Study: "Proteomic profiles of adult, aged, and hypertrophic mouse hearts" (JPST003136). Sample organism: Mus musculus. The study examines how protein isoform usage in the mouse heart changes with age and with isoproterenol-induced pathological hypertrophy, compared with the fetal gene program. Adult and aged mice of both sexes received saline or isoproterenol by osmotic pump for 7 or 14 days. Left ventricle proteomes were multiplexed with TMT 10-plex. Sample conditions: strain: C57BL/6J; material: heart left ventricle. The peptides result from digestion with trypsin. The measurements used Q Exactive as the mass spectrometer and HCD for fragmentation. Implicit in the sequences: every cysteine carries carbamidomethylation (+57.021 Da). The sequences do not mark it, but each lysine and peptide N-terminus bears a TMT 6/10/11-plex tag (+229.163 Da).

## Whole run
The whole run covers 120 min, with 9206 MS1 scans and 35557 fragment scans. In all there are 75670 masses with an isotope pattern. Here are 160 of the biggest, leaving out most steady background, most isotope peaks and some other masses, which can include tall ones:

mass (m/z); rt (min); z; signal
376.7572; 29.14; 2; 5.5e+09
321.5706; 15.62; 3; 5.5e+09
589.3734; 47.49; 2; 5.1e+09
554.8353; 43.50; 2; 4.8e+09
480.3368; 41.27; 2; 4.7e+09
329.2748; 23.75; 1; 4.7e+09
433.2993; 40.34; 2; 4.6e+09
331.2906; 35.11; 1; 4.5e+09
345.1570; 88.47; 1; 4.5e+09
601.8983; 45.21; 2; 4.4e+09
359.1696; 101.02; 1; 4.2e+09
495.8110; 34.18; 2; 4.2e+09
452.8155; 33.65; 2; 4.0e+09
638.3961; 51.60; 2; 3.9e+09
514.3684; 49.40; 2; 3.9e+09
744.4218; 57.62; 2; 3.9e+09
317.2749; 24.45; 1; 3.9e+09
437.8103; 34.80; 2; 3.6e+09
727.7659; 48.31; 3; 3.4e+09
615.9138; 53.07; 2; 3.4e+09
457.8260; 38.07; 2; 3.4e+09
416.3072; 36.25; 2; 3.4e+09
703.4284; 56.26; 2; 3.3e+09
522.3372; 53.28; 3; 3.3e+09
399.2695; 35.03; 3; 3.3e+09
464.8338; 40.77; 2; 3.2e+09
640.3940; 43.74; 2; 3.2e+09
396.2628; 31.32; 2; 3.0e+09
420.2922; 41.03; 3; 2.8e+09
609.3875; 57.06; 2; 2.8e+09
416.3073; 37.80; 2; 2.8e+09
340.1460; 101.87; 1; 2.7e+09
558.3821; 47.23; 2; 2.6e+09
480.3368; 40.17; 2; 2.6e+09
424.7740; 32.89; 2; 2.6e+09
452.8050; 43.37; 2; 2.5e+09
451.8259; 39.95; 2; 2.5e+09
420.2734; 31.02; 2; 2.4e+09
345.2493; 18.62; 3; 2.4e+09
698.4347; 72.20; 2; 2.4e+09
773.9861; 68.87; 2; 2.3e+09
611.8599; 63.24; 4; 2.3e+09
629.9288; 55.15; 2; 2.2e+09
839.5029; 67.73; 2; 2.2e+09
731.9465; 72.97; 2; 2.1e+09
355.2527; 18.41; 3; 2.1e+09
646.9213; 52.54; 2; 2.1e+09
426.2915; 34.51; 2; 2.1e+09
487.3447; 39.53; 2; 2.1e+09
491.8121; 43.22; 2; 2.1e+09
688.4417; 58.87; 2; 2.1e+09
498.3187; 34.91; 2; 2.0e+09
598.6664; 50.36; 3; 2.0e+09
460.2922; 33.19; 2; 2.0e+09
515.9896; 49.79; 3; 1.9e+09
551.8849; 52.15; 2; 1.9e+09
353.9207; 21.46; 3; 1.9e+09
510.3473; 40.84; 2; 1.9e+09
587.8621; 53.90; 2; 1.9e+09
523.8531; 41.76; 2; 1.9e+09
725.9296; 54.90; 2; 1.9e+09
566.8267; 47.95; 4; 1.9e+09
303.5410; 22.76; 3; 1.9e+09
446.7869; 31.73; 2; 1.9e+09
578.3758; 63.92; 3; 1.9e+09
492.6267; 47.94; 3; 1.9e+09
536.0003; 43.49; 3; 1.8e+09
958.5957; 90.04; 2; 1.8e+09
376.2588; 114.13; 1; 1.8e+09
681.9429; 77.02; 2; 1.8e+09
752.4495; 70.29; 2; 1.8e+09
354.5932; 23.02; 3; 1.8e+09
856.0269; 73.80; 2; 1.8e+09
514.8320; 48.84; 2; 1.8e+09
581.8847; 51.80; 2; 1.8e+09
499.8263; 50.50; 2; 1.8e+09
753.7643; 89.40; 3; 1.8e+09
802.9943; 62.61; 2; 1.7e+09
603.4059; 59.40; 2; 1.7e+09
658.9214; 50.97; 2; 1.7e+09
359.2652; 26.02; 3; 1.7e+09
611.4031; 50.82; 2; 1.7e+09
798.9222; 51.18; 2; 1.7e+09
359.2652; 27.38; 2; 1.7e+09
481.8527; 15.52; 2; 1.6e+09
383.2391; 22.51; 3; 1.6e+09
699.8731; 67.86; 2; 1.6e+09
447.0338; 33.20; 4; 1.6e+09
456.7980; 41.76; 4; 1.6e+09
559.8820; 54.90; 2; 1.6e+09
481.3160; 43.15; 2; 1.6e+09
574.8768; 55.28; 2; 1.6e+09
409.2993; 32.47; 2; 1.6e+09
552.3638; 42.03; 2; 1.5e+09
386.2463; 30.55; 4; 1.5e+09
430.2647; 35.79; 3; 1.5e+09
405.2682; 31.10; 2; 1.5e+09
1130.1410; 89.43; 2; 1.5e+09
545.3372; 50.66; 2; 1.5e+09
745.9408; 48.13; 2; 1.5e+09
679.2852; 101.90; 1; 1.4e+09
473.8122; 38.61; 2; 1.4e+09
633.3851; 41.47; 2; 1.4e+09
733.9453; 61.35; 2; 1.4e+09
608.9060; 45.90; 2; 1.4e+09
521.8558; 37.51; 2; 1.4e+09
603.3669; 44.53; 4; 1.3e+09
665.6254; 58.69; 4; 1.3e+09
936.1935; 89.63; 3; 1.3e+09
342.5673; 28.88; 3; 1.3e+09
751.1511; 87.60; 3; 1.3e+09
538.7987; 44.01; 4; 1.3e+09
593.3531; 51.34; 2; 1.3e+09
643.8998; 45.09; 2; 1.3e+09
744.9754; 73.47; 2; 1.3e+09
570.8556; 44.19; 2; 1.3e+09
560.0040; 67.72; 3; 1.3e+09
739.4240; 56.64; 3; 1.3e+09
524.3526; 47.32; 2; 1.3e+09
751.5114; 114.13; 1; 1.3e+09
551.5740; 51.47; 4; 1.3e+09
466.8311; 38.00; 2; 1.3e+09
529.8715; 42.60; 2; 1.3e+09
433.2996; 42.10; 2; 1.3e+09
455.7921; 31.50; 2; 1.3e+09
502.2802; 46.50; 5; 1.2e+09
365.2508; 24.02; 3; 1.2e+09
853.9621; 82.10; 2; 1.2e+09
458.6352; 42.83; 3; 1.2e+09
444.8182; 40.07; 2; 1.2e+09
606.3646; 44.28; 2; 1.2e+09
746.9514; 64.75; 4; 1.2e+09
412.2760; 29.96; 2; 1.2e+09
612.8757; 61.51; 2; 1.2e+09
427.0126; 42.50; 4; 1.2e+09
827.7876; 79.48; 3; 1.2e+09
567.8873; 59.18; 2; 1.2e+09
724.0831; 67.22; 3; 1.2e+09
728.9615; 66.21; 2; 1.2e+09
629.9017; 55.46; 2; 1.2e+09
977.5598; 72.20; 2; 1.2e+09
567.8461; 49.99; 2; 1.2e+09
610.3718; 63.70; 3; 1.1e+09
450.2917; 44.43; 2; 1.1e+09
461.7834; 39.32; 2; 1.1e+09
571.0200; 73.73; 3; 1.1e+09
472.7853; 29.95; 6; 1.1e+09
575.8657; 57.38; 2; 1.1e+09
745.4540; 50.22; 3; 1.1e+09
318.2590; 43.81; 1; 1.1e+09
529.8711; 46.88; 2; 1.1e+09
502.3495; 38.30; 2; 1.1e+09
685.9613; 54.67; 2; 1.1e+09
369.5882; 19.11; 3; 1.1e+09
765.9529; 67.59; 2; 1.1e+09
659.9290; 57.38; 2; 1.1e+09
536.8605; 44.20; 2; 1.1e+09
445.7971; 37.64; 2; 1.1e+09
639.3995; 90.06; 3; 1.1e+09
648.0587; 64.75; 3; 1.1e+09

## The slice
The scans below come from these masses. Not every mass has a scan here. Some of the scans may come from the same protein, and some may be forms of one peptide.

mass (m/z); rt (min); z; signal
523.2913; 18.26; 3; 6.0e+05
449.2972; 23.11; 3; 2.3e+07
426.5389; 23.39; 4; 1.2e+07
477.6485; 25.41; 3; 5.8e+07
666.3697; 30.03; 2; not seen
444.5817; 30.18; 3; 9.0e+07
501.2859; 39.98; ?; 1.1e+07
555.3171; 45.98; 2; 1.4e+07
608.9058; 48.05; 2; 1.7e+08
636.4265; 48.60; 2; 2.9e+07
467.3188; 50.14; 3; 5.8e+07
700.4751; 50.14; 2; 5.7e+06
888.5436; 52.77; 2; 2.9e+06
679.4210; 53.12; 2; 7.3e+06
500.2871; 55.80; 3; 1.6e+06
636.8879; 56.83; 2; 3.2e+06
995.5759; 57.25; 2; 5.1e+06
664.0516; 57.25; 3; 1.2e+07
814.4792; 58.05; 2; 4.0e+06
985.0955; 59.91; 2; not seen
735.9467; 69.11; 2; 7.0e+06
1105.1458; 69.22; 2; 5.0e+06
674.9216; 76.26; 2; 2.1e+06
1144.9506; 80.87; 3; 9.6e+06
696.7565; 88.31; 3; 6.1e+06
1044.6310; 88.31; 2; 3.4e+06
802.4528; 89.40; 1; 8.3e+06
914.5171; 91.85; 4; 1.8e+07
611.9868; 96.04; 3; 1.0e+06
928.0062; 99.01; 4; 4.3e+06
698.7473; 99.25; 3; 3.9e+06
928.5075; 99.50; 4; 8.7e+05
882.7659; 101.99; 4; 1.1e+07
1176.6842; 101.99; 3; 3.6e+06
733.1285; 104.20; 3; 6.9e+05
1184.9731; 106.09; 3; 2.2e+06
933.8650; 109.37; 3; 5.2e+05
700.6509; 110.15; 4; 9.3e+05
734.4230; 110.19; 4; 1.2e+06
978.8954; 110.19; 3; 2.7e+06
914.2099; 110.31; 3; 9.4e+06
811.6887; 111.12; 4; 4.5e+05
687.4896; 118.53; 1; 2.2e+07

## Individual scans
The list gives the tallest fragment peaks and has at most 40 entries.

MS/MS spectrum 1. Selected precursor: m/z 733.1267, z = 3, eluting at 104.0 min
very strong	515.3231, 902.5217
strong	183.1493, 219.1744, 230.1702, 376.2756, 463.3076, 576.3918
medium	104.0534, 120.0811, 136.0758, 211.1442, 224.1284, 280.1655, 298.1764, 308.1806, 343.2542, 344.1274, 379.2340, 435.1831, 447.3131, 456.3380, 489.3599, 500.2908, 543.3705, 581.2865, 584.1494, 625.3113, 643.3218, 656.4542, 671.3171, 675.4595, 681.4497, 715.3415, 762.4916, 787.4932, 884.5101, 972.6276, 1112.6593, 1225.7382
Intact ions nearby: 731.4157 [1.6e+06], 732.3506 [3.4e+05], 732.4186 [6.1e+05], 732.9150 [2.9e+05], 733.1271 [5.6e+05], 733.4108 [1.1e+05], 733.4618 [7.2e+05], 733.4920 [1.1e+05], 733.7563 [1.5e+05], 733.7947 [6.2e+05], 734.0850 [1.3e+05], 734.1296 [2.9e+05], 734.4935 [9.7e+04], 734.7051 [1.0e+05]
Call: LLSLMDPLLPLSVLSK
Probability: 99%
Interpreted peaks: immonium M at 104.05; internal PL-CO at 183.15; internal PL at 211.14; cleaved tag at 230.17; internal PLS-H2O at 280.17; internal PLS at 298.18; b1 at 343.25; internal MDP at 344.13; y1 at 376.28; b2 at 456.34; y2 at 463.31; b3 at 543.37; y3 at 576.39; b4 at 656.45; y4 at 675.46; y5 at 762.49; b5 at 787.49; b6-H2O at 884.51; b6 at 902.52; y7 at 972.63; b8 at 1112.66; b9 at 1225.74

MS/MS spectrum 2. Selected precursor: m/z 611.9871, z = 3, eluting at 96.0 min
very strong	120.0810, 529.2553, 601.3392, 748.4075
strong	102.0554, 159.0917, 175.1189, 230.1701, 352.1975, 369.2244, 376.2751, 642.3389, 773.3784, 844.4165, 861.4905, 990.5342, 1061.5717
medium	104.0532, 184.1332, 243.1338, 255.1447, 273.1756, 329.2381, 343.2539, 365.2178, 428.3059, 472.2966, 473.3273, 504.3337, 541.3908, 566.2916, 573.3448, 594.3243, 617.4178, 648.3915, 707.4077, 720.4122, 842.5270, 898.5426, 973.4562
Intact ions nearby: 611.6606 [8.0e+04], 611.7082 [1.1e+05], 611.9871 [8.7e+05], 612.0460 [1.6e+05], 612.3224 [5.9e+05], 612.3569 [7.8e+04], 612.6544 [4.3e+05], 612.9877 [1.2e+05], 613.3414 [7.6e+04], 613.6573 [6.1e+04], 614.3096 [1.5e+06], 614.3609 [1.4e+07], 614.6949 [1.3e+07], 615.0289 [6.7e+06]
Call: IEEFLEAMLCPPR
Probability: 99%
Interpreted peaks: immonium E at 102.06; immonium M at 104.05; immonium F at 120.08; y1 at 175.12; cleaved tag at 230.17; internal LE at 243.13; y2-NH3 at 255.14; b1 at 343.25; y3-NH3 at 352.20; y3 at 369.22; b2 at 472.30; y4 at 529.26; a3 at 573.34; b3 at 601.34; y5 at 642.34; a4 at 720.41; b4 at 748.41; y6 at 773.38; y7 at 844.42; b5 at 861.49; y8 at 973.46; b6 at 990.53; b7 at 1061.57

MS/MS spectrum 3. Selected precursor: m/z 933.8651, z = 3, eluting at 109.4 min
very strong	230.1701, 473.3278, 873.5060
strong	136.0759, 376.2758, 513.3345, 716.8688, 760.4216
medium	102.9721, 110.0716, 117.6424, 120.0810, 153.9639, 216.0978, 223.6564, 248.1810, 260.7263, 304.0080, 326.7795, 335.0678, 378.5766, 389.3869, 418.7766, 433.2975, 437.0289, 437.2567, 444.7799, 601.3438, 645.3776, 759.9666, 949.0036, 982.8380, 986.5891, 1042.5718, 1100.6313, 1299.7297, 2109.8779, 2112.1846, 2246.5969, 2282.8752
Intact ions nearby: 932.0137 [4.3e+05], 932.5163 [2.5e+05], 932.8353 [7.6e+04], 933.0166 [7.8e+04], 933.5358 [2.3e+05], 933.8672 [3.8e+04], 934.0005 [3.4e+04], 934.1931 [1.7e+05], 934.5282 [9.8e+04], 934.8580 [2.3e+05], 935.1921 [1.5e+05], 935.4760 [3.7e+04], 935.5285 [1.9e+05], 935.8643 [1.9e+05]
Call: AVTAMGILNTIDTLLSVVEDHK isolated at M+1
Probability: 90%
Interpreted peaks: immonium H at 110.07; internal NT at 216.10; cleaved tag at 230.17; y1 at 376.28; a3 at 473.33; y2 at 513.33; b6 at 760.42; b7 at 873.51; b8 at 986.59; y7 at 1042.57; b9 at 1100.63

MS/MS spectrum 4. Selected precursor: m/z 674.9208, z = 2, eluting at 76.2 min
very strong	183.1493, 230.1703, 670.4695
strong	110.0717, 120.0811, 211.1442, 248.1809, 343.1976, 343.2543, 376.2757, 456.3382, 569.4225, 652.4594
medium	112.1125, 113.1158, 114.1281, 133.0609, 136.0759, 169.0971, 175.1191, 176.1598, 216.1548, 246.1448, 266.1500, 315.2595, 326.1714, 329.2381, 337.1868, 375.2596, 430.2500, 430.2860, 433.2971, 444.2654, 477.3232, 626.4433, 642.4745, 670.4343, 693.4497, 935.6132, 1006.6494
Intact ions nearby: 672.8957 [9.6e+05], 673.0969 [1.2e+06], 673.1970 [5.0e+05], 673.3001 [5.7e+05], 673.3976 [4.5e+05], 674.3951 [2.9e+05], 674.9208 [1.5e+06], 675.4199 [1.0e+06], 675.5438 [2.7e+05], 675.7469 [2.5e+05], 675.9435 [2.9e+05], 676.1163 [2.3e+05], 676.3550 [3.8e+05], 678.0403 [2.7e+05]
Call: LILTPPAAPLN
Probability: 90%
Interpreted peaks: y1 at 133.06; cleaved tag at 230.17; y2 at 246.14; internal PPA at 266.15; a1 at 315.26; y3-NH3 at 326.17; internal PPAA at 337.19; y3 at 343.20; b1 at 343.25; b2 at 456.34; b3 at 569.42; a4 at 642.47; b4-H2O at 652.46; b4 at 670.47; b7 at 935.61; b8 at 1006.65

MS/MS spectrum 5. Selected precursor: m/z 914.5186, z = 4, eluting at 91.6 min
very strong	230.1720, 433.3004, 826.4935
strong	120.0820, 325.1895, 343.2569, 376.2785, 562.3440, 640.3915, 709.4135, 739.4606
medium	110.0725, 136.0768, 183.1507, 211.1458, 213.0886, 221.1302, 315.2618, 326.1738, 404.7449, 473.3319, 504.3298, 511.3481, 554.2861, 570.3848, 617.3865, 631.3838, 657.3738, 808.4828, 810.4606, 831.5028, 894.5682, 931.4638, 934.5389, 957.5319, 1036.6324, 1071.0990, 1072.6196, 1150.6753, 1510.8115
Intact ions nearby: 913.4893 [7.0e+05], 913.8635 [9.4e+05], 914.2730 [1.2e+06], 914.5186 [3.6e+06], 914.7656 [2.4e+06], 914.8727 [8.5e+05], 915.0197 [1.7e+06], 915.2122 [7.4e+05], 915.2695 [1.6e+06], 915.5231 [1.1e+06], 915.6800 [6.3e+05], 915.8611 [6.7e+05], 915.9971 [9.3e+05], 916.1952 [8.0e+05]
Call: LPAEVSPINYSLCLKPDLLDFTFEGK isolated at M+1
Probability: 90%
Interpreted peaks: immonium F at 120.08; immonium Y at 136.08; internal PI-CO at 183.15; internal PI at 211.15; internal PD at 213.09; cleaved tag at 230.17; a1 at 315.26; internal PIN at 325.19; internal PDL at 326.17; b1 at 343.26; y1 at 376.28; y2 at 433.30; b3 at 511.35; internal PDLLD at 554.29; y3 at 562.34; internal CLK at 631.38; b4 at 640.39; y4 at 709.41; b5 at 739.46; b6-H2O at 808.48; y5 at 810.46; b6 at 826.49; y12^2 at 934.54; y6 at 957.53; b8 at 1036.63; y14^2 at 1071.10; b15^2 at 1072.62; b9 at 1150.68; y11 at 1510.81

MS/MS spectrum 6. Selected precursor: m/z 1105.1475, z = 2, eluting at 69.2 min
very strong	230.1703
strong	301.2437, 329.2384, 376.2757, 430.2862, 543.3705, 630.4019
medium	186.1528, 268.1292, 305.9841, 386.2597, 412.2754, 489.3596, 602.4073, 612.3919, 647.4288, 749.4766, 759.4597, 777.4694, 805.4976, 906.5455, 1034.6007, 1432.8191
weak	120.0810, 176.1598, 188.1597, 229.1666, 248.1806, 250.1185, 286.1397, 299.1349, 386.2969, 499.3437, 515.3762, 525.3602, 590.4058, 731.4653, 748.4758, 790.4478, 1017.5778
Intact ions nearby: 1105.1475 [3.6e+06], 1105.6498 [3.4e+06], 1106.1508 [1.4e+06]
Call: VTLSFPSTLQTGTGTLK
Probability: 99%
Interpreted peaks: immonium F at 120.08; cleaved tag at 230.17; internal PST-H2O at 268.13; internal PST at 286.14; a1 at 301.24; b1 at 329.24; y1 at 376.28; b2-H2O at 412.28; b2 at 430.29; y2 at 489.36; a3 at 515.38; b3-H2O at 525.36; b3 at 543.37; y3 at 590.41; a4 at 602.41; b4-H2O at 612.39; b4 at 630.40; y4 at 647.43; y5 at 748.48; a5 at 749.48; b5-H2O at 759.46; b5 at 777.47; y13^2 at 790.45; y6 at 805.50; y7 at 906.55; y8-NH3 at 1017.58; y8 at 1034.60; y12 at 1432.82

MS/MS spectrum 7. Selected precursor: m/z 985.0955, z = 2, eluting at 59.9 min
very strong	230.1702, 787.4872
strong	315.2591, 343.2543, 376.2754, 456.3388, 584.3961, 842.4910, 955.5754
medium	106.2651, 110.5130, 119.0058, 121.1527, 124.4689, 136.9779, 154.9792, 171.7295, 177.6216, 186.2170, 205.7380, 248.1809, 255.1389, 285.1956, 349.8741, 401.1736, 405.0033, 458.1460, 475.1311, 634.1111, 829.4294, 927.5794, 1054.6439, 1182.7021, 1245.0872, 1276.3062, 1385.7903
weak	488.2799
Call: LLQSGGGLVQPGGSLK
Probability: 99%
Interpreted peaks: cleaved tag at 230.17; a1 at 315.26; b1 at 343.25; y1 at 376.28; b2 at 456.34; b3 at 584.40; y6 at 787.49; b7 at 842.49; a8 at 927.58; b8 at 955.58; b9 at 1054.64; b10 at 1182.70; y13 at 1385.79

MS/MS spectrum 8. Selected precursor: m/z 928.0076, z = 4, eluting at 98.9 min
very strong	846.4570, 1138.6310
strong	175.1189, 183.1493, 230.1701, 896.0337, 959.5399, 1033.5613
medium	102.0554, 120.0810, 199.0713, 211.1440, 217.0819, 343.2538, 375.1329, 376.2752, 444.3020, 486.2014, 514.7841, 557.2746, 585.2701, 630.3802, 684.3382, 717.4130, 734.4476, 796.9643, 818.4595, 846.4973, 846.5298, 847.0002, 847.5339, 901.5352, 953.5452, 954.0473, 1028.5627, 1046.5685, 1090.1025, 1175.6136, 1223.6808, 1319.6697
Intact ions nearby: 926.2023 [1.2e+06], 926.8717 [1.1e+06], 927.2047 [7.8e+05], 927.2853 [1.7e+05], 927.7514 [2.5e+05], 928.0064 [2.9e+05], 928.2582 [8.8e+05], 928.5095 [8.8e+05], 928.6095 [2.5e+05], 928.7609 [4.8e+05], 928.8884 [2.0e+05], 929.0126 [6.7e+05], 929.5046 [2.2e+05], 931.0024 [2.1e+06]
Call: ITWSELSESGLPLCDVVINLAGENILNPLRR isolated at M+1
Probability: 98%
Interpreted peaks: immonium E at 102.06; y1 at 175.12; internal LP-CO at 183.15; internal SE-H2O at 199.07; internal LP at 211.14; internal SE at 217.08; cleaved tag at 230.17; b1 at 343.25; internal CDV at 375.13; b2 at 444.30; internal PLCD at 486.20; internal PLCDV at 585.27; b3 at 630.38; internal PLCDVV at 684.34; b4 at 717.41; y14^2 at 796.96; a5 at 818.46; b5 at 846.46; y15^2 at 846.50; y15^2 iso1 at 847.00; y16^2 at 896.03; y17^2 at 953.55; y17^2 iso1 at 954.05; b6 at 959.54; b7-H2O at 1028.56; y18^2 at 1033.56; b7 at 1046.57; y19^2 at 1090.10; y20^2 at 1138.63; b8 at 1175.61; y22^2 at 1223.68; b10 at 1319.67

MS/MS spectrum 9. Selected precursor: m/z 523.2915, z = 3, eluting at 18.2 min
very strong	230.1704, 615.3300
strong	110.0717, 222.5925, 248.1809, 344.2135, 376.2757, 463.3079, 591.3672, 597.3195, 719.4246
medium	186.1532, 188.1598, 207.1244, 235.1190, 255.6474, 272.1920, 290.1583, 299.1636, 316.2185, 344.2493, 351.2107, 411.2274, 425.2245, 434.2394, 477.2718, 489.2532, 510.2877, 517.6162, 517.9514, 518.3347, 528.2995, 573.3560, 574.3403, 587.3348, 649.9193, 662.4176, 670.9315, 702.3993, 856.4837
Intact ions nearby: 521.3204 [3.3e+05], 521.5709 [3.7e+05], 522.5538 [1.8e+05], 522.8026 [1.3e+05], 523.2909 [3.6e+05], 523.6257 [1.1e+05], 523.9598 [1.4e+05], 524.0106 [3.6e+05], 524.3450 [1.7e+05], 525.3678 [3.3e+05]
Call: NPSSPHQQSK
Probability: 99%
Interpreted peaks: immonium H at 110.07; internal PH-CO at 207.12; cleaved tag at 230.17; internal PH at 235.12; a1 at 316.22; b1 at 344.21; y4-H2O^2 at 351.21; y1 at 376.28; b6^2 at 425.22; y2 at 463.31; y6^2 at 477.27; b7^2 at 489.25; b3-H2O at 510.29; precursor-NH3^3 at 517.62; precursor-NH3^3 iso1 at 517.95; b3 at 528.30; y3-H2O at 573.36; y3-NH3 at 574.34; a4 at 587.33; y3 at 591.37; b4-H2O at 597.32; b4 at 615.33; y4-NH3 at 702.40; y4 at 719.42; y5 at 856.48

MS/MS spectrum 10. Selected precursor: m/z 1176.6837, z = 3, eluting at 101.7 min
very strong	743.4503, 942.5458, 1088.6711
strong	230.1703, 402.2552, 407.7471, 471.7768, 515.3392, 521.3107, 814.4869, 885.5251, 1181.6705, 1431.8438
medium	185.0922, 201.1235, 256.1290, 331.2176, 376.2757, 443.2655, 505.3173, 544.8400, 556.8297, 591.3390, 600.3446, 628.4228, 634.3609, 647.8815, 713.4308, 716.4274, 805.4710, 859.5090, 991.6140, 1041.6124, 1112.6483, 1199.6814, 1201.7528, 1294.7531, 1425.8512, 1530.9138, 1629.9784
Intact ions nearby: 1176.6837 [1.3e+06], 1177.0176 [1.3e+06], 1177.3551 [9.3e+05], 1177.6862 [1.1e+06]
Call: TALLDAAGVASLLTTAEAVVTEIPKEEK
Probability: 99%
Interpreted peaks: internal SL at 201.12; cleaved tag at 230.17; b1 at 331.22; y1 at 376.28; b2 at 402.26; y2 at 505.32; b3 at 515.34; y5^2 at 544.84; b4 at 628.42; y3 at 634.36; y8^2 at 716.43; b5 at 743.45; b6 at 814.49; b7 at 885.53; b8 at 942.55; y4 at 991.61; b9 at 1041.61; y5 at 1088.67; b10 at 1112.65; b11-H2O at 1181.67; b11 at 1199.68; y6 at 1201.75; b12-H2O at 1294.75; b13 at 1425.85; y8 at 1431.84; y9 at 1530.91; y10 at 1629.98

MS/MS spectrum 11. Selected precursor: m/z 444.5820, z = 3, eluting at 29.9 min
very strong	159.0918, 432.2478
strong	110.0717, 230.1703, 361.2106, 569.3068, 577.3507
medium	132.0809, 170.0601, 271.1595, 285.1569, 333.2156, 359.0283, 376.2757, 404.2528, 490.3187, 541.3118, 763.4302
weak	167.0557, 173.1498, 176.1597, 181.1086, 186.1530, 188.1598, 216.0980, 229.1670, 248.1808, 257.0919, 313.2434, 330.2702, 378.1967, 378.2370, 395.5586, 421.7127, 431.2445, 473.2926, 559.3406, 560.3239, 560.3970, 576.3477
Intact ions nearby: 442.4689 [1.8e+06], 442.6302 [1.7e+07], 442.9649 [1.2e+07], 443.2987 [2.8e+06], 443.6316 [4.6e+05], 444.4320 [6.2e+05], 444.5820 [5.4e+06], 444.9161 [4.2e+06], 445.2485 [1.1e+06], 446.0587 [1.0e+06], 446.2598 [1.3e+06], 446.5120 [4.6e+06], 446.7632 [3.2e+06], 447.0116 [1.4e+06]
Call: MAHWSNK
Probability: 99%
Interpreted peaks: immonium H at 110.07; immonium W at 159.09; cleaved tag at 230.17; b3^2 at 285.16; a1 at 333.22; b1 at 361.21; y1 at 376.28; b4^2 at 378.20; a2 at 404.25; b5^2 at 421.71; b2 at 432.25; y2-NH3 at 473.29; y2 at 490.32; a3 at 541.31; y3-H2O at 559.34; y3-NH3 at 560.32; b3 at 569.31; y3 at 577.35; y4 at 763.43

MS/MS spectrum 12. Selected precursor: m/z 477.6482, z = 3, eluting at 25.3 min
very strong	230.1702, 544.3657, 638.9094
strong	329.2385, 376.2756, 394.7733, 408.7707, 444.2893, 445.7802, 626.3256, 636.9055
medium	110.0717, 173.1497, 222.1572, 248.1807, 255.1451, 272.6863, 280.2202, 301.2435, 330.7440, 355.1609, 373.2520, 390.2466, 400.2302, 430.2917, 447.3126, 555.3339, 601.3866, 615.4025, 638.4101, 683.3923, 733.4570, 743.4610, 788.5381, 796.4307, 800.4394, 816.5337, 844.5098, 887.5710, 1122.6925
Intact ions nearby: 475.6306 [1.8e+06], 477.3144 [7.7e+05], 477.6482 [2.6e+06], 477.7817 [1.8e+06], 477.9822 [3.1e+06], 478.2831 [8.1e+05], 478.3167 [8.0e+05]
Call: KTGAAPAK
Probability: 99%
Interpreted peaks: cleaved tag at 230.17; y3^2 at 272.69; b3^2 at 373.25; y1 at 376.28; b4^2 at 408.77; b5^2 at 444.29; y2 at 447.31; y3 at 544.37; y4 at 615.40; y6 at 743.46; a4 at 788.54; b4 at 816.53; y7 at 844.51; b5 at 887.57

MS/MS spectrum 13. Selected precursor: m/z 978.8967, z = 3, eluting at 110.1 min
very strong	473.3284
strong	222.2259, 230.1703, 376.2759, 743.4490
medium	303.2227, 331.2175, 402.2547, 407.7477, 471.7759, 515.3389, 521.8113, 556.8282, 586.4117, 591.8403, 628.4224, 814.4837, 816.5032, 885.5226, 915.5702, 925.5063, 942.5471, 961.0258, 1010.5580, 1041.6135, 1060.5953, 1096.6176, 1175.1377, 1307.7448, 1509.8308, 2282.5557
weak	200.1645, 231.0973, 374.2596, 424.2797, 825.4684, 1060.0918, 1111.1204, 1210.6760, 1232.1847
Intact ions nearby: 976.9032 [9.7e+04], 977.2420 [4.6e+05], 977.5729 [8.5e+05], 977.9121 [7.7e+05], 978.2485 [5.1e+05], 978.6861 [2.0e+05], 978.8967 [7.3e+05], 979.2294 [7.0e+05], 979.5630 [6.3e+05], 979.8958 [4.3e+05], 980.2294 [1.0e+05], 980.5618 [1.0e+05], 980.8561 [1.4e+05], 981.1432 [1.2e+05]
Relative to scan 10, the neutral mass is about 593.36 Da lighter. Recurring here: that scan's b3, b4, b5, b6, b7, b8, b9 and y1.
Call: TALLDAAGVASLLTTAEAVVTEIPK with a sodium ion in place of a proton (+21.982 Da) (unlocalised)
Probability: 90%
Interpreted peaks: cleaved tag at 230.17; internal TE at 231.10; a1 at 303.22; b1 at 331.22; a2 at 374.26; y1 at 376.28; b2 at 402.25; y2 at 473.33; b3 at 515.34; y3 at 586.41; b4 at 628.42; b5 at 743.45; b6 at 814.48; y5 at 816.50; b7 at 885.52; y6 at 915.57; b8 at 942.55; b9 at 1041.61; y20^2 at 1096.62; y22^2 at 1210.68; y10 at 1307.74; y12 at 1509.83

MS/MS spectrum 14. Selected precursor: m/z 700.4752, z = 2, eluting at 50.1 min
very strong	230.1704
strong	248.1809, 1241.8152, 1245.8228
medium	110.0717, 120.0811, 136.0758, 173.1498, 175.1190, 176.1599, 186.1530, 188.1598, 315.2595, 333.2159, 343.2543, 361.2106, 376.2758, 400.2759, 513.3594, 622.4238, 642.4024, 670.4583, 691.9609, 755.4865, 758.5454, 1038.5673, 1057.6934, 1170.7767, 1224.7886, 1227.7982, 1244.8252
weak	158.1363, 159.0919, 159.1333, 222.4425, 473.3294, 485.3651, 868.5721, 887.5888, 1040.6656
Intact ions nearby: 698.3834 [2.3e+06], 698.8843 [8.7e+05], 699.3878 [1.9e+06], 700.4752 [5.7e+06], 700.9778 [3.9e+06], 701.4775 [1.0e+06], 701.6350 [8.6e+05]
Call: IGIEIIKR
Probability: 99%
Interpreted peaks: y1 at 175.12; cleaved tag at 230.17; a1 at 315.26; b1 at 343.25; b2 at 400.28; a3 at 485.37; b3 at 513.36; b4 at 642.40; precursor-NH3^2 at 691.96; b5 at 755.49; y4 at 758.55; b6 at 868.57; y5 at 887.59; y7-NH3 at 1040.67; y7 at 1057.69

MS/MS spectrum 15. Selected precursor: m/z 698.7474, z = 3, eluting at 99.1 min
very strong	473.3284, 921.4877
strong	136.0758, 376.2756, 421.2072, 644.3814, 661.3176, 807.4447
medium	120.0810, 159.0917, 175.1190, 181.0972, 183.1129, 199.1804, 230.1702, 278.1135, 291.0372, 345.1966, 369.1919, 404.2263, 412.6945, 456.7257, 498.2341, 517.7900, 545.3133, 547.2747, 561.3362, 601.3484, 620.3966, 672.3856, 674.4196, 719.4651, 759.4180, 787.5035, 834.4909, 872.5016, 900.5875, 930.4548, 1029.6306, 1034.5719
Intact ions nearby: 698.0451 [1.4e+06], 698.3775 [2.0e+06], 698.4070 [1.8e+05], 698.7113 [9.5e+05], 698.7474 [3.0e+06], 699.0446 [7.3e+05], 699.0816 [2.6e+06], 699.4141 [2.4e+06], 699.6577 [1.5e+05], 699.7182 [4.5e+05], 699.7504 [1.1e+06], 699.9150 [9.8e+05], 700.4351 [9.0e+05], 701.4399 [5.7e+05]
Call: DLSVYNLLLDVFPK
Probability: 99%
Interpreted peaks: immonium F at 120.08; immonium Y at 136.08; cleaved tag at 230.17; internal YN at 278.11; b1 at 345.20; y1 at 376.28; y2 at 473.33; b3 at 545.31; y3 at 620.40; b4 at 644.38; y4 at 719.47; b5 at 807.44; y5 at 834.49; b6 at 921.49; b7 at 1034.57

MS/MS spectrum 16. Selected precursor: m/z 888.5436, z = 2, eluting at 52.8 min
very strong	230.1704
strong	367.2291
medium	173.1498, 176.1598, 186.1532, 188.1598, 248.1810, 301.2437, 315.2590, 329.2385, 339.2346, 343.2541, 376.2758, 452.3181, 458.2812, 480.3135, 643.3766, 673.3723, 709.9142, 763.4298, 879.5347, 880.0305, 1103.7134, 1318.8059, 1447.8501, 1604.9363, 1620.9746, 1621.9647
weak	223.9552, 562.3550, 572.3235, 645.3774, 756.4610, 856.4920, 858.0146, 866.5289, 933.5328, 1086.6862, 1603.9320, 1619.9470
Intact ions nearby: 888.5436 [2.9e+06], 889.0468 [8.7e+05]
Call: VEGGTPLFTLRK
Probability: 90%
Interpreted peaks: cleaved tag at 230.17; a1 at 301.24; b1 at 329.24; y1 at 376.28; b2 at 458.28; b4 at 572.32; a5 at 645.38; b5 at 673.37; precursor-H2O^2 at 879.53; precursor-NH3^2 at 880.03; y7-NH3 at 1086.69; y7 at 1103.71; y10 at 1318.81; y11 at 1447.85

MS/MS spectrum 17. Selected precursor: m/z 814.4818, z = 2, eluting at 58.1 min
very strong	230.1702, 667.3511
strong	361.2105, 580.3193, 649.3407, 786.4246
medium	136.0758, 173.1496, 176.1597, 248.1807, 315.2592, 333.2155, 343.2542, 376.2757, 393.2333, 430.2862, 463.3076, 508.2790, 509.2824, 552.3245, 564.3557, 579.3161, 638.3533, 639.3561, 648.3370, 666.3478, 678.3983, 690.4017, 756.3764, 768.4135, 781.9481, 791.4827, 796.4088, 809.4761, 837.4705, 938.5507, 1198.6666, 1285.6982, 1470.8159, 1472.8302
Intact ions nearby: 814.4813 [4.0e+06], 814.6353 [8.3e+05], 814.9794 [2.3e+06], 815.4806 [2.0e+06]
Call: ISPYFINTSK
Probability: 99%
Interpreted peaks: immonium Y at 136.08; cleaved tag at 230.17; a1 at 315.26; b1 at 343.25; y1 at 376.28; b2 at 430.29; y2 at 463.31; y3 at 564.36; y4 at 678.40; b4 at 690.40; y5 at 791.48; a5 at 809.48; b5 at 837.47; y6 at 938.55; y8 at 1198.67; y9 at 1285.70

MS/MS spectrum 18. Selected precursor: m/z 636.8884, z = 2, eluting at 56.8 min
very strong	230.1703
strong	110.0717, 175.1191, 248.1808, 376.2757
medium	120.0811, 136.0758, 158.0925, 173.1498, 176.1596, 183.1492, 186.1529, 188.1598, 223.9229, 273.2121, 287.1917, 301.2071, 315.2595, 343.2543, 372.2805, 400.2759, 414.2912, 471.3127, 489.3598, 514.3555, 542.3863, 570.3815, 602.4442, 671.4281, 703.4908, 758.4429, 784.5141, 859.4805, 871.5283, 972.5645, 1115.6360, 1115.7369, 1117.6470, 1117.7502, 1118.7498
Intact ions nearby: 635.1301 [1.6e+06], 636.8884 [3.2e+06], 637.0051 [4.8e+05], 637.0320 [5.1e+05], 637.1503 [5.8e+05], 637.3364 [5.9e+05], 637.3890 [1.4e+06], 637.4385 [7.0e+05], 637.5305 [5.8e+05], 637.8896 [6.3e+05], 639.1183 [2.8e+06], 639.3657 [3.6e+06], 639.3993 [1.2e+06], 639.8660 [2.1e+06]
Call: ALGVMGLVQR
Probability: 99%
Interpreted peaks: y1-NH3 at 158.09; y1 at 175.12; cleaved tag at 230.17; a1 at 273.21; b1 at 301.21; b2 at 414.29; b3 at 471.31; a4 at 542.39; b4 at 570.38; b6 at 758.44; y8 at 859.48; b7 at 871.53; y9 at 972.56

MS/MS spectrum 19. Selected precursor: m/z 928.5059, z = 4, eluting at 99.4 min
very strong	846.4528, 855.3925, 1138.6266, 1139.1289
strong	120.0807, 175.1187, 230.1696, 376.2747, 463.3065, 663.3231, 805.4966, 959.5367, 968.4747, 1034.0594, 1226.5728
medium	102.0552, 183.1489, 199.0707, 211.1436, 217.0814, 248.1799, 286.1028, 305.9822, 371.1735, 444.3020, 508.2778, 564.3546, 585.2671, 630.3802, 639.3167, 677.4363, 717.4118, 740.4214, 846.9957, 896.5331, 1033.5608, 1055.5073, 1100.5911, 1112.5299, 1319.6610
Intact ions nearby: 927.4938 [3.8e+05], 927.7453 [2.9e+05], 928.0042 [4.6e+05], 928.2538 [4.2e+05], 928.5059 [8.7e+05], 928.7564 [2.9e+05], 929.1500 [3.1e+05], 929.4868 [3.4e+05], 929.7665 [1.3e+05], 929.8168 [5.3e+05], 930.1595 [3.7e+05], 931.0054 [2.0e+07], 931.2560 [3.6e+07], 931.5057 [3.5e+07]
Call: ITWSELSESGLPLCDVVINLAGENILNPLRR isolated at M+3
Probability: 40%
Alternative assignments: ITWSELSESGLPLCDVVINLAGEN[+0.9840]ILNPLRR isolated at M+2 20%; ITWSELSESGLPLCDVVIN[+0.9840]LAGENILNPLRR isolated at M+2 20%; ITWSELSESGLPLCDVVINLAGENILN[+0.9840]PLRR isolated at M+2 5%
Interpreted peaks for the first candidate: immonium E at 102.06; y1 at 175.12; cleaved tag at 230.17; internal PLC at 371.17; b2 at 444.30; internal PLCDV at 585.27; b3 at 630.38; b4 at 717.41; y13^2 at 740.42; b5 at 846.45; b6 at 959.54; y18^2 at 1033.56; y18^2 iso1 at 1034.06; y20^2 at 1138.63; y20^2 iso1 at 1139.13; b10 at 1319.66

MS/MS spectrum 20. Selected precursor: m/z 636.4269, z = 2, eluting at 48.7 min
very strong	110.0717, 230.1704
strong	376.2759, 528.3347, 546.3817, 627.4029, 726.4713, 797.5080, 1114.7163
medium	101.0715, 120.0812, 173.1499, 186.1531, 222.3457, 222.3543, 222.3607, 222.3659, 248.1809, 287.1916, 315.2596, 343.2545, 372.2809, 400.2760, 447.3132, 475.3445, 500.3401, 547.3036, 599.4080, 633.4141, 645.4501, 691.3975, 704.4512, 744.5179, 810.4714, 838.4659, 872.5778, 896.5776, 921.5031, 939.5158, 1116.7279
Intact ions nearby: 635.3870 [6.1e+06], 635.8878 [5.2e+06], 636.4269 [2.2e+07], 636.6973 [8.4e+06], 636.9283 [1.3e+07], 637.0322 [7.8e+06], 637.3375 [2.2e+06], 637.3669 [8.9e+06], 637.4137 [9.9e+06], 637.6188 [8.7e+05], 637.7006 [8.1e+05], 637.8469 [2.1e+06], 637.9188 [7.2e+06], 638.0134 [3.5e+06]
Call: GLQVVAVK
Probability: 99%
Interpreted peaks: immonium Q at 101.07; cleaved tag at 230.17; b1 at 287.19; a2 at 372.28; y1 at 376.28; b2 at 400.28; y2 at 475.34; a3 at 500.34; b3 at 528.33; y3 at 546.38; a4 at 599.41; b4 at 627.40; y4 at 645.45; b5 at 726.47; y5 at 744.52; b6 at 797.51; y6 at 872.58; b7 at 896.58

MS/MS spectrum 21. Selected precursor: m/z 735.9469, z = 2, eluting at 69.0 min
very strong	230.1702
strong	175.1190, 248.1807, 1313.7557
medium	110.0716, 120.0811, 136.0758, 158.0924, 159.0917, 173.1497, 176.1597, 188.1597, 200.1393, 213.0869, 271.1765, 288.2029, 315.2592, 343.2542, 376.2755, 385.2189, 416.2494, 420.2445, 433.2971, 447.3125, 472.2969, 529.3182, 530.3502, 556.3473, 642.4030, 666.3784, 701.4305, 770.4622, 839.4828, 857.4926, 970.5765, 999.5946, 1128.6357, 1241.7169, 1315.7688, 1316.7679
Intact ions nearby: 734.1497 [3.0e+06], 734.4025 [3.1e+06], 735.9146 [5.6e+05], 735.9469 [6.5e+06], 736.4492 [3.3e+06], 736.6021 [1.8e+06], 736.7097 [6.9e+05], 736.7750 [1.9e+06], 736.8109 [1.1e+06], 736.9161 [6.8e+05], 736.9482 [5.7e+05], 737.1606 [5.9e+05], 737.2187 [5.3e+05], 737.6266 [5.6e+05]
Call: IEGLQSLVNLR
Probability: 99%
Interpreted peaks: y1-NH3 at 158.09; y1 at 175.12; cleaved tag at 230.17; y2-NH3 at 271.18; y2 at 288.20; a1 at 315.26; b1 at 343.25; y3-NH3 at 385.22; b2 at 472.30; b3 at 529.32; b4 at 642.40; y6 at 701.43; b5 at 770.46; b6-H2O at 839.48; b6 at 857.49; b7 at 970.58; y9 at 999.59; y10 at 1128.64

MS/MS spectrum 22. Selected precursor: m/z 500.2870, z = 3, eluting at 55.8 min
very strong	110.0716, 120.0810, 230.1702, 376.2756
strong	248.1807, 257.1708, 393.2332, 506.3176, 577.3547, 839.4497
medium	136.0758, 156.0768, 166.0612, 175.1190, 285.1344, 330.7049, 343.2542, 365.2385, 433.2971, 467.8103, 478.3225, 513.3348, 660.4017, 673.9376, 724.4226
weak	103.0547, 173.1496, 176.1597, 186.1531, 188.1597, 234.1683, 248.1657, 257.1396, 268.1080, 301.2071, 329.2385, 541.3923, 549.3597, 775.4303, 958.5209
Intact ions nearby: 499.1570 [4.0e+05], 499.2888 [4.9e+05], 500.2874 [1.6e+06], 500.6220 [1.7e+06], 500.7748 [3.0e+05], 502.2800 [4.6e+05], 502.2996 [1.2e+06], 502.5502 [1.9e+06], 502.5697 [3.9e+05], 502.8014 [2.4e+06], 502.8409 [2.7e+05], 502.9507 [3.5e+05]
Call: YIAFDFHK
Probability: 99%
Interpreted peaks: immonium H at 110.07; immonium F at 120.08; immonium Y at 136.08; cleaved tag at 230.17; internal FH-CO at 257.14; y2^2 at 257.17; internal FH at 285.13; y3^2 at 330.70; a1 at 365.24; y1 at 376.28; b1 at 393.23; a2 at 478.32; b2 at 506.32; y2 at 513.33; a3 at 549.36; b3 at 577.35; y3 at 660.40; b4 at 724.42; y4 at 775.43; b5 at 839.45

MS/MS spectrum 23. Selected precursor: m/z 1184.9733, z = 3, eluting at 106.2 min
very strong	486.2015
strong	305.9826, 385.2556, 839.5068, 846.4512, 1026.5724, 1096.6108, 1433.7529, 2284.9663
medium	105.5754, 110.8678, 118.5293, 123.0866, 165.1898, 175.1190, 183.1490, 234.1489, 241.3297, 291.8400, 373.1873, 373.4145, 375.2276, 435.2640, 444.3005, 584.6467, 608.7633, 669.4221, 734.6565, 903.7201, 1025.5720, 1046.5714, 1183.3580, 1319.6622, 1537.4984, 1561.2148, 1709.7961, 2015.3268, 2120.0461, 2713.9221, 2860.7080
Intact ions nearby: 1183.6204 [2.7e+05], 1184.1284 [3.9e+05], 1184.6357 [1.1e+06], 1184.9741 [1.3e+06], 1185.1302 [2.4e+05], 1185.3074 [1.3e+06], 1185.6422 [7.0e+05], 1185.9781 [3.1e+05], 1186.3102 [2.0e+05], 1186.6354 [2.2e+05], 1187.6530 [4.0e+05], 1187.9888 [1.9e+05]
Call: ITWSELSESGLPLCDVVINLAGENILNPLR isolated at M+1
Probability: 85%
Alternative assignments: none of these 15%
Interpreted peaks: y1 at 175.12; y3 at 385.26; b2 at 444.30; internal PLCD at 486.20; y7 at 839.51; b5 at 846.45; y9 at 1025.57; y9 iso1 at 1026.57; b7 at 1046.57; y10 at 1096.61; b10 at 1319.66

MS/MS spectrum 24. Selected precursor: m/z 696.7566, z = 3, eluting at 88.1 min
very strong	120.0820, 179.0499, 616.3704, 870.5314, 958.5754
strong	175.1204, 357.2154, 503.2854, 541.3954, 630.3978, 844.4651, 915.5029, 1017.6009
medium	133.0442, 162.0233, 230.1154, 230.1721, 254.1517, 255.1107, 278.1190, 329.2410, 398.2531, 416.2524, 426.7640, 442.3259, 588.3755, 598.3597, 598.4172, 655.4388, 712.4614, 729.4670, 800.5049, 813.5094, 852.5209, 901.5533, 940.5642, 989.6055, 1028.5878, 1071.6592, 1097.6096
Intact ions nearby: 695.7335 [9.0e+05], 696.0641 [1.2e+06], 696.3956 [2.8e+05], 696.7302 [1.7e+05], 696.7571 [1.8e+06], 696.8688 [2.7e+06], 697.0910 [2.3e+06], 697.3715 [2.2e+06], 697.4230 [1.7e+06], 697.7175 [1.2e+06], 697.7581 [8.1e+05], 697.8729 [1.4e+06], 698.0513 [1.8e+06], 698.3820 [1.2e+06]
Call: VLVGGGTGFIGTAVTQLLR
Probability: 90%
Interpreted peaks: immonium F at 120.08; y1 at 175.12; internal TQ at 230.12; cleaved tag at 230.17; b1 at 329.24; b2 at 442.33; b3 at 541.40; b4 at 598.42; y5 at 630.40; b5 at 655.44; b6 at 712.46; y6 at 729.47; y7 at 800.50; b7 at 813.51; b8-H2O at 852.52; b8 at 870.53; y8 at 901.55; y9-H2O at 940.56; y9 at 958.58; a9 at 989.61; b9 at 1017.60; y10 at 1071.66

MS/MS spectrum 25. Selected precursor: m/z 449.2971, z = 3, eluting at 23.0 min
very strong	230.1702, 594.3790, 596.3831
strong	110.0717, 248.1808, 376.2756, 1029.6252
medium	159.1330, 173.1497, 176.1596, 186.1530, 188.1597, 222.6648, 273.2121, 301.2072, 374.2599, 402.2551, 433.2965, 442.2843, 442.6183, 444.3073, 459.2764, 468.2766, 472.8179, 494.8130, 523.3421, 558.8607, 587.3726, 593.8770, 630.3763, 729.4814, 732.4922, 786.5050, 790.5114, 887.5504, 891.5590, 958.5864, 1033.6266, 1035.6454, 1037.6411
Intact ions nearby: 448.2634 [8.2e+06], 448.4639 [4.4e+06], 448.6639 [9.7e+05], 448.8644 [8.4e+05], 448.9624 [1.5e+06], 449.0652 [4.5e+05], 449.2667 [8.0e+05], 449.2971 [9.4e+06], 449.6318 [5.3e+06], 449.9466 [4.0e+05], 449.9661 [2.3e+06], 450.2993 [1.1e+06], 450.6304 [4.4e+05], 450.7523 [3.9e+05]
Call: ATGPGKK
Probability: 95%
Interpreted peaks: cleaved tag at 230.17; a1 at 273.21; b1 at 301.21; a2 at 374.26; y1 at 376.28; b2 at 402.26; y4^2 at 444.31; b3 at 459.28; y5^2 at 472.82; y6^2 at 523.34

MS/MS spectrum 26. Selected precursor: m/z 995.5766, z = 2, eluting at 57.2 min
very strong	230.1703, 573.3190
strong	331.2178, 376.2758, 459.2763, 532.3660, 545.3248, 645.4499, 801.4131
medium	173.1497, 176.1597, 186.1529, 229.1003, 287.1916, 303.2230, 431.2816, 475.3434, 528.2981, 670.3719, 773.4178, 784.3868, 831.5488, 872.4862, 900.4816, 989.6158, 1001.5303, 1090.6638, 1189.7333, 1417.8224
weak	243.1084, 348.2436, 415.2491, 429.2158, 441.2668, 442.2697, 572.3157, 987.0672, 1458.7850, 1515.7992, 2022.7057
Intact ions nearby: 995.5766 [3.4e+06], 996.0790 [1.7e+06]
Call: TQNPMVTGTSVLGVK
Probability: 99%
Interpreted peaks: internal PM at 229.10; cleaved tag at 230.17; internal QN at 243.11; a1 at 303.22; b1 at 331.22; y1 at 376.28; internal PMVT at 429.22; a2 at 431.28; b2-H2O at 441.27; b2 at 459.28; y2 at 475.34; y3 at 532.37; a3 at 545.32; b3 at 573.32; y4 at 645.45; b4 at 670.37; a5 at 773.42; b5-NH3 at 784.39; b5 at 801.41; y6 at 831.55; a6 at 872.49; b6 at 900.48; precursor-NH3^2 at 987.07; y8 at 989.62; b7 at 1001.53; y9 at 1090.66; y10 at 1189.73; y12 at 1417.82; b12 at 1458.79; b13 at 1515.80

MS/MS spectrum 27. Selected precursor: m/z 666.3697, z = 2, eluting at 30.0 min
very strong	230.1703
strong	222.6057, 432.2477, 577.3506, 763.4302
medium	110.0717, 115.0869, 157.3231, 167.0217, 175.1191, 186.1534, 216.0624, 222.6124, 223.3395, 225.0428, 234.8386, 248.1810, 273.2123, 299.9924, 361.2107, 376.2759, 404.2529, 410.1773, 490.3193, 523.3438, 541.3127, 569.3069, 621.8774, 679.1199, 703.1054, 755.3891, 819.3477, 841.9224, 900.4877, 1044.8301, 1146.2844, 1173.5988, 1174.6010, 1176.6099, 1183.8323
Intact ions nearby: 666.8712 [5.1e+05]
Same neutral mass as scan 11, in a different charge state and at about the same time. Recurring here: scan 11's b1, b2, b3, y1, y2, y3 and y4.
Call: MAHWSNK
Probability: 99%
Interpreted peaks: immonium H at 110.07; cleaved tag at 230.17; b1 at 361.21; y1 at 376.28; a2 at 404.25; b2 at 432.25; y2 at 490.32; a3 at 541.31; b3 at 569.31; y3 at 577.35; b4 at 755.39; y4 at 763.43; y5 at 900.49

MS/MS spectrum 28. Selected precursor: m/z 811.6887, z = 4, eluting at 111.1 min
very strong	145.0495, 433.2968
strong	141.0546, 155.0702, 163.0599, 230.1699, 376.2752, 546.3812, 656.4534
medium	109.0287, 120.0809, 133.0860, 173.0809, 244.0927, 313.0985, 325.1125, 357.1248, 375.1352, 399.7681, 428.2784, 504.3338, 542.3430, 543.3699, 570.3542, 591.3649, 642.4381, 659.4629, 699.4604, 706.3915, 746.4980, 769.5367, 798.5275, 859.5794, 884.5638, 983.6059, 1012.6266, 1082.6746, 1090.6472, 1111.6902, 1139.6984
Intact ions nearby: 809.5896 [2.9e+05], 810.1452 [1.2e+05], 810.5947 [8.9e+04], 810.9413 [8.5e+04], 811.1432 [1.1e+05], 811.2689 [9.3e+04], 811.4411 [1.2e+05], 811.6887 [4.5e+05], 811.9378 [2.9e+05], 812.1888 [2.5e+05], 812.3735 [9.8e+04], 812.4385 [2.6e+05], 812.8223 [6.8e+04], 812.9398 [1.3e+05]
Call: LSILLDQVAEMQDELSYFLVDSAGK isolated at M+1
Probability: 90%
Interpreted peaks: immonium F at 120.08; cleaved tag at 230.17; internal MQD at 375.14; y1 at 376.28; y2 at 433.30; y3 at 504.33; b3 at 543.37; y4 at 591.36; b4 at 656.45; y5 at 706.39; b5 at 769.54; b6 at 884.56; b7 at 1012.63; b8 at 1111.69

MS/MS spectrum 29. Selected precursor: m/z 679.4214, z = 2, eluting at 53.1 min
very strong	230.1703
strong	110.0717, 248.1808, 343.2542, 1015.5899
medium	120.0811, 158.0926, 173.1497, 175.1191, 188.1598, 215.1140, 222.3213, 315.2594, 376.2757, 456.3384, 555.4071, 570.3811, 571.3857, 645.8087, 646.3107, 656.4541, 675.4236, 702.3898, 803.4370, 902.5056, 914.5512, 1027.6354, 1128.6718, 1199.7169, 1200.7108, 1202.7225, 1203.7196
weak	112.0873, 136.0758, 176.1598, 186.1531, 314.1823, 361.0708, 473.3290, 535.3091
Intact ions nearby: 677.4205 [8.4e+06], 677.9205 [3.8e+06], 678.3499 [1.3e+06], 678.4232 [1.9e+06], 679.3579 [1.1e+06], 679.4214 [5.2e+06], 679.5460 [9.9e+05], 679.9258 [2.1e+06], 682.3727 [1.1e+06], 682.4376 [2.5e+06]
Call: ILVTGGSGLVGR
Probability: 99%
Interpreted peaks: immonium R-NH3 at 112.09; y1-NH3 at 158.09; y1 at 175.12; y2-NH3 at 215.11; cleaved tag at 230.17; y3-NH3 at 314.18; a1 at 315.26; b1 at 343.25; b2 at 456.34; b3 at 555.41; b4 at 656.45; y8 at 702.39; y9 at 803.44; y10 at 902.51; b8 at 914.55; y11 at 1015.59; b9 at 1027.64

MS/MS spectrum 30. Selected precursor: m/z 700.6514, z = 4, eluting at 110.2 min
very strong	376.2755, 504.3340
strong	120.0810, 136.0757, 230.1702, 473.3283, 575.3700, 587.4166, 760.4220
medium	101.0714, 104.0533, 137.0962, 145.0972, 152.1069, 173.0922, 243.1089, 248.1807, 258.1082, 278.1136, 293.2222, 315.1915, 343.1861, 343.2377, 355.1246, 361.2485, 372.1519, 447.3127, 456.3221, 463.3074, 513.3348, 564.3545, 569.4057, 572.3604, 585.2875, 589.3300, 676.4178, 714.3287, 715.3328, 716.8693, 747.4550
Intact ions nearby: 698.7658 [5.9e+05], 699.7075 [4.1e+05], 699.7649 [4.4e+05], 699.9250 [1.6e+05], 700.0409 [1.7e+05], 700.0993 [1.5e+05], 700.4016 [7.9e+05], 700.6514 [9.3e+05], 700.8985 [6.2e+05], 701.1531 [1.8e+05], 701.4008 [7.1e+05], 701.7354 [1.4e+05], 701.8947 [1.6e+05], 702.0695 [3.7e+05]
Call: AVTAMGILNTIDTLLSVVEDHK isolated at M+1
Probability: 60%
Alternative assignments: none of these 40%
Interpreted peaks: immonium M at 104.05; cleaved tag at 230.17; y1 at 376.28; a3 at 473.33; y2 at 513.33; b4 at 572.36; b6 at 760.42

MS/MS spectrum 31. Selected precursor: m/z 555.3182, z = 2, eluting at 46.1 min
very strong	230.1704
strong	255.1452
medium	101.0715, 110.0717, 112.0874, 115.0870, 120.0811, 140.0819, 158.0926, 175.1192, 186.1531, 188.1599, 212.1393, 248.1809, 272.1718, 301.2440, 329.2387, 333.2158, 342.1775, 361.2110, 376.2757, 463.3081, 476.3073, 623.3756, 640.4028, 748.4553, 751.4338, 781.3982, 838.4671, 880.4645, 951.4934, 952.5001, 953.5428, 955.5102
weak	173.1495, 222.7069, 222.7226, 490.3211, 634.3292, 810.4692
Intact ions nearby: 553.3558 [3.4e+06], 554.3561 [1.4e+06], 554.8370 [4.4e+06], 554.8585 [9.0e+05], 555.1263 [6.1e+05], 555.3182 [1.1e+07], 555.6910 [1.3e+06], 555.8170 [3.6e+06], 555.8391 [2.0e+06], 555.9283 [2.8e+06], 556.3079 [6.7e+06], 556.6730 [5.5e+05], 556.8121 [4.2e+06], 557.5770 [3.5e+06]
Call: VFFQSPR
Probability: 99%
Interpreted peaks: immonium Q at 101.07; immonium R-NH3 at 112.09; immonium F at 120.08; y1-NH3 at 158.09; y1 at 175.12; cleaved tag at 230.17; y2-NH3 at 255.15; y2 at 272.17; a1 at 301.24; b1 at 329.24; y3-NH3 at 342.18; b2 at 476.31; b3 at 623.38; y5 at 634.33; b4 at 751.43; y6 at 781.40; a5 at 810.47; b5 at 838.47

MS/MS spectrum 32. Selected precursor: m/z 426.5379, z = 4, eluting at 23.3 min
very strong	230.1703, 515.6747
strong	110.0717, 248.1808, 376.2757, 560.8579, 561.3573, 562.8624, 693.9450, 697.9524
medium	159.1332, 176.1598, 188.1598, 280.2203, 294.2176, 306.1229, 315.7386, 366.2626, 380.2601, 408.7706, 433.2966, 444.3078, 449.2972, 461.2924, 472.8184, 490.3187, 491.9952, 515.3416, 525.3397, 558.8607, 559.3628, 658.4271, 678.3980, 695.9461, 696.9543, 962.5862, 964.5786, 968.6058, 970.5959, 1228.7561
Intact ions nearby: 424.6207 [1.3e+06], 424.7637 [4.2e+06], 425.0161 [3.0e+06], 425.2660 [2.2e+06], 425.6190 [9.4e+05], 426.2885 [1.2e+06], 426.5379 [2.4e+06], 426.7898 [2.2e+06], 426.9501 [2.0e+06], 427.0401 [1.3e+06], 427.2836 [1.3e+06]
Relative to scan 25, this peptide measures about 357.25 Da heavier. Recurring here: scan 25's y1, y4^2 and y5^2.
Call: KATGPGKK
Probability: 90%
Interpreted peaks: cleaved tag at 230.17; b1^2 at 294.22; y1 at 376.28; b3^2 at 380.26; b4^2 at 408.77; y4^2 at 444.31; y5^2 at 472.82; y7^2 at 558.86

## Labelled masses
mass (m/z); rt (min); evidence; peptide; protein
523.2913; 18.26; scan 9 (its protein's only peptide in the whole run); NPSSPHQQSK; Timmdc1 (rests on one peptide)
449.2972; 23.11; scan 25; ATGPGKK; Rpl14
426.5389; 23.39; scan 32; KATGPGKK; Rpl14
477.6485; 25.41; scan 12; KTGAAPAK; Dlst
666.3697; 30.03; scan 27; MAHWSNK; Gstm1
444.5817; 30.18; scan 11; MAHWSNK; Gstm1
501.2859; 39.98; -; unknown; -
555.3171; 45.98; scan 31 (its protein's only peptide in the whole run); VFFQSPR; Ppp1r14c (rests on one peptide)
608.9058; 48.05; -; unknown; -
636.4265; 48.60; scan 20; GLQVVAVK; Hspd1
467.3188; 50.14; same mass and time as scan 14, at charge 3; IGIEIIKR; Hspd1
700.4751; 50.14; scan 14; IGIEIIKR; Hspd1
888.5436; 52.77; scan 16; VEGGTPLFTLRK; Dlst
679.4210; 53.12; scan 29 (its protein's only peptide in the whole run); ILVTGGSGLVGR; Gfus (rests on one peptide)
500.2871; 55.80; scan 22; YIAFDFHK; Sacm1l
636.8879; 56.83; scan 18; ALGVMGLVQR; Lipe
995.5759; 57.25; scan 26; TQNPMVTGTSVLGVK; Psmb4
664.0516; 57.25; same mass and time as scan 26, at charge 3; TQNPMVTGTSVLGVK; Psmb4
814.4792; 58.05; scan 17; ISPYFINTSK; Hspd1
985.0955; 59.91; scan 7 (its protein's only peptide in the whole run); LLQSGGGLVQPGGSLK; Ighv4-1 (rests on one peptide)
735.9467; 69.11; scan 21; IEGLQSLVNLR; Ppp1r7
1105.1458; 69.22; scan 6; VTLSFPSTLQTGTGTLK; Npepps
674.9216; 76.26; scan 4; LILTPPAAPLN; Lipe
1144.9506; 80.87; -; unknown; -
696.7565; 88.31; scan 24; VLVGGGTGFIGTAVTQLLR; Sdr39u1
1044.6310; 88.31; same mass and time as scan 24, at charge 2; VLVGGGTGFIGTAVTQLLR; Sdr39u1
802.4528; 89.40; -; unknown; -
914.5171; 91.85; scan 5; LPAEVSPINYSLCLKPDLLDFTFEGK isolated at M+1; Npepps
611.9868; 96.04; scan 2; IEEFLEAMLCPPR; Clic1
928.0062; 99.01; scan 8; ITWSELSESGLPLCDVVINLAGENILNPLRR isolated at M+1; Sdr39u1
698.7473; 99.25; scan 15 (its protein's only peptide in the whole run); DLSVYNLLLDVFPK; Ecsit (rests on one peptide)
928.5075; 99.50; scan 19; ITWSELSESGLPLCDVVINLAGENILNPLRR isolated at M+3 (uncertain); Sdr39u1
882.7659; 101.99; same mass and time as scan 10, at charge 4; TALLDAAGVASLLTTAEAVVTEIPKEEK; Hspd1
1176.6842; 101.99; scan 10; TALLDAAGVASLLTTAEAVVTEIPKEEK; Hspd1
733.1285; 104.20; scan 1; LLSLMDPLLPLSVLSK; Lipe
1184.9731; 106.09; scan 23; ITWSELSESGLPLCDVVINLAGENILNPLR isolated at M+1; Sdr39u1
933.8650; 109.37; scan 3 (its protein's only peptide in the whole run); AVTAMGILNTIDTLLSVVEDHK isolated at M+1; Ipo7 (rests on one peptide)
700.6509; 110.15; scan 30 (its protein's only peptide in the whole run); AVTAMGILNTIDTLLSVVEDHK isolated at M+1 (uncertain); Ipo7, if the peptide is right (rests on one peptide)
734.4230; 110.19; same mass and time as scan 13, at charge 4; TALLDAAGVASLLTTAEAVVTEIPK with a sodium ion in place of a proton (+21.982 Da); the site is not settled; Hspd1
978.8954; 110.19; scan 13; TALLDAAGVASLLTTAEAVVTEIPK and a sodium ion in place of a proton (+21.982 Da), position not fixed by the fragments; Hspd1
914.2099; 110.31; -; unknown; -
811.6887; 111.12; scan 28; LSILLDQVAEMQDELSYFLVDSAGK isolated at M+1; Sacm1l
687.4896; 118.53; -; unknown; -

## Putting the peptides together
- Scans 1, 4 and 18: 3 peptides of Hormone-sensitive lipase (Lipe, P54310). These scans cover residues 465-480, 500-509 and 749-759 of its 759 residues.
- Scans 5 and 6: 2 peptides of Puromycin-sensitive aminopeptidase (Npepps, Q11011). These scans cover residues 55-80 and 130-146 of its 920 residues.
- Scans 8, 19, 23 and 24: 3 peptides of Epimerase family protein SDR39U1 (Sdr39u1, Q5M8N4). These scans cover residues 3-21 and 39-69 of its 293 residues.
- Scans 10, 13, 14, 17 and 20: 5 peptides of 60 kDa heat shock protein, mitochondrial (Hspd1, P63038). These scans cover residues 224-233, 294-301, 463-470 and 527-554 of its 573 residues.
- Scans 12 and 16: 2 peptides of Dihydrolipoyllysine-residue succinyltransferase component of 2-oxoglutarate dehydrogenase complex, mitochondrial (Dlst, Q9D2G2). These scans cover residues 135-153 of its 454 residues.
- Scans 22 and 28: 2 peptides of Phosphatidylinositol-3-phosphatase SAC1 (Sacm1l, Q9EP69). These scans cover residues 335-342 and 352-376 of its 587 residues.
- Scans 25 and 32: 2 peptides of Large ribosomal subunit protein eL14 (Rpl14, Q9CR57). These scans cover residues 167-174 of its 217 residues.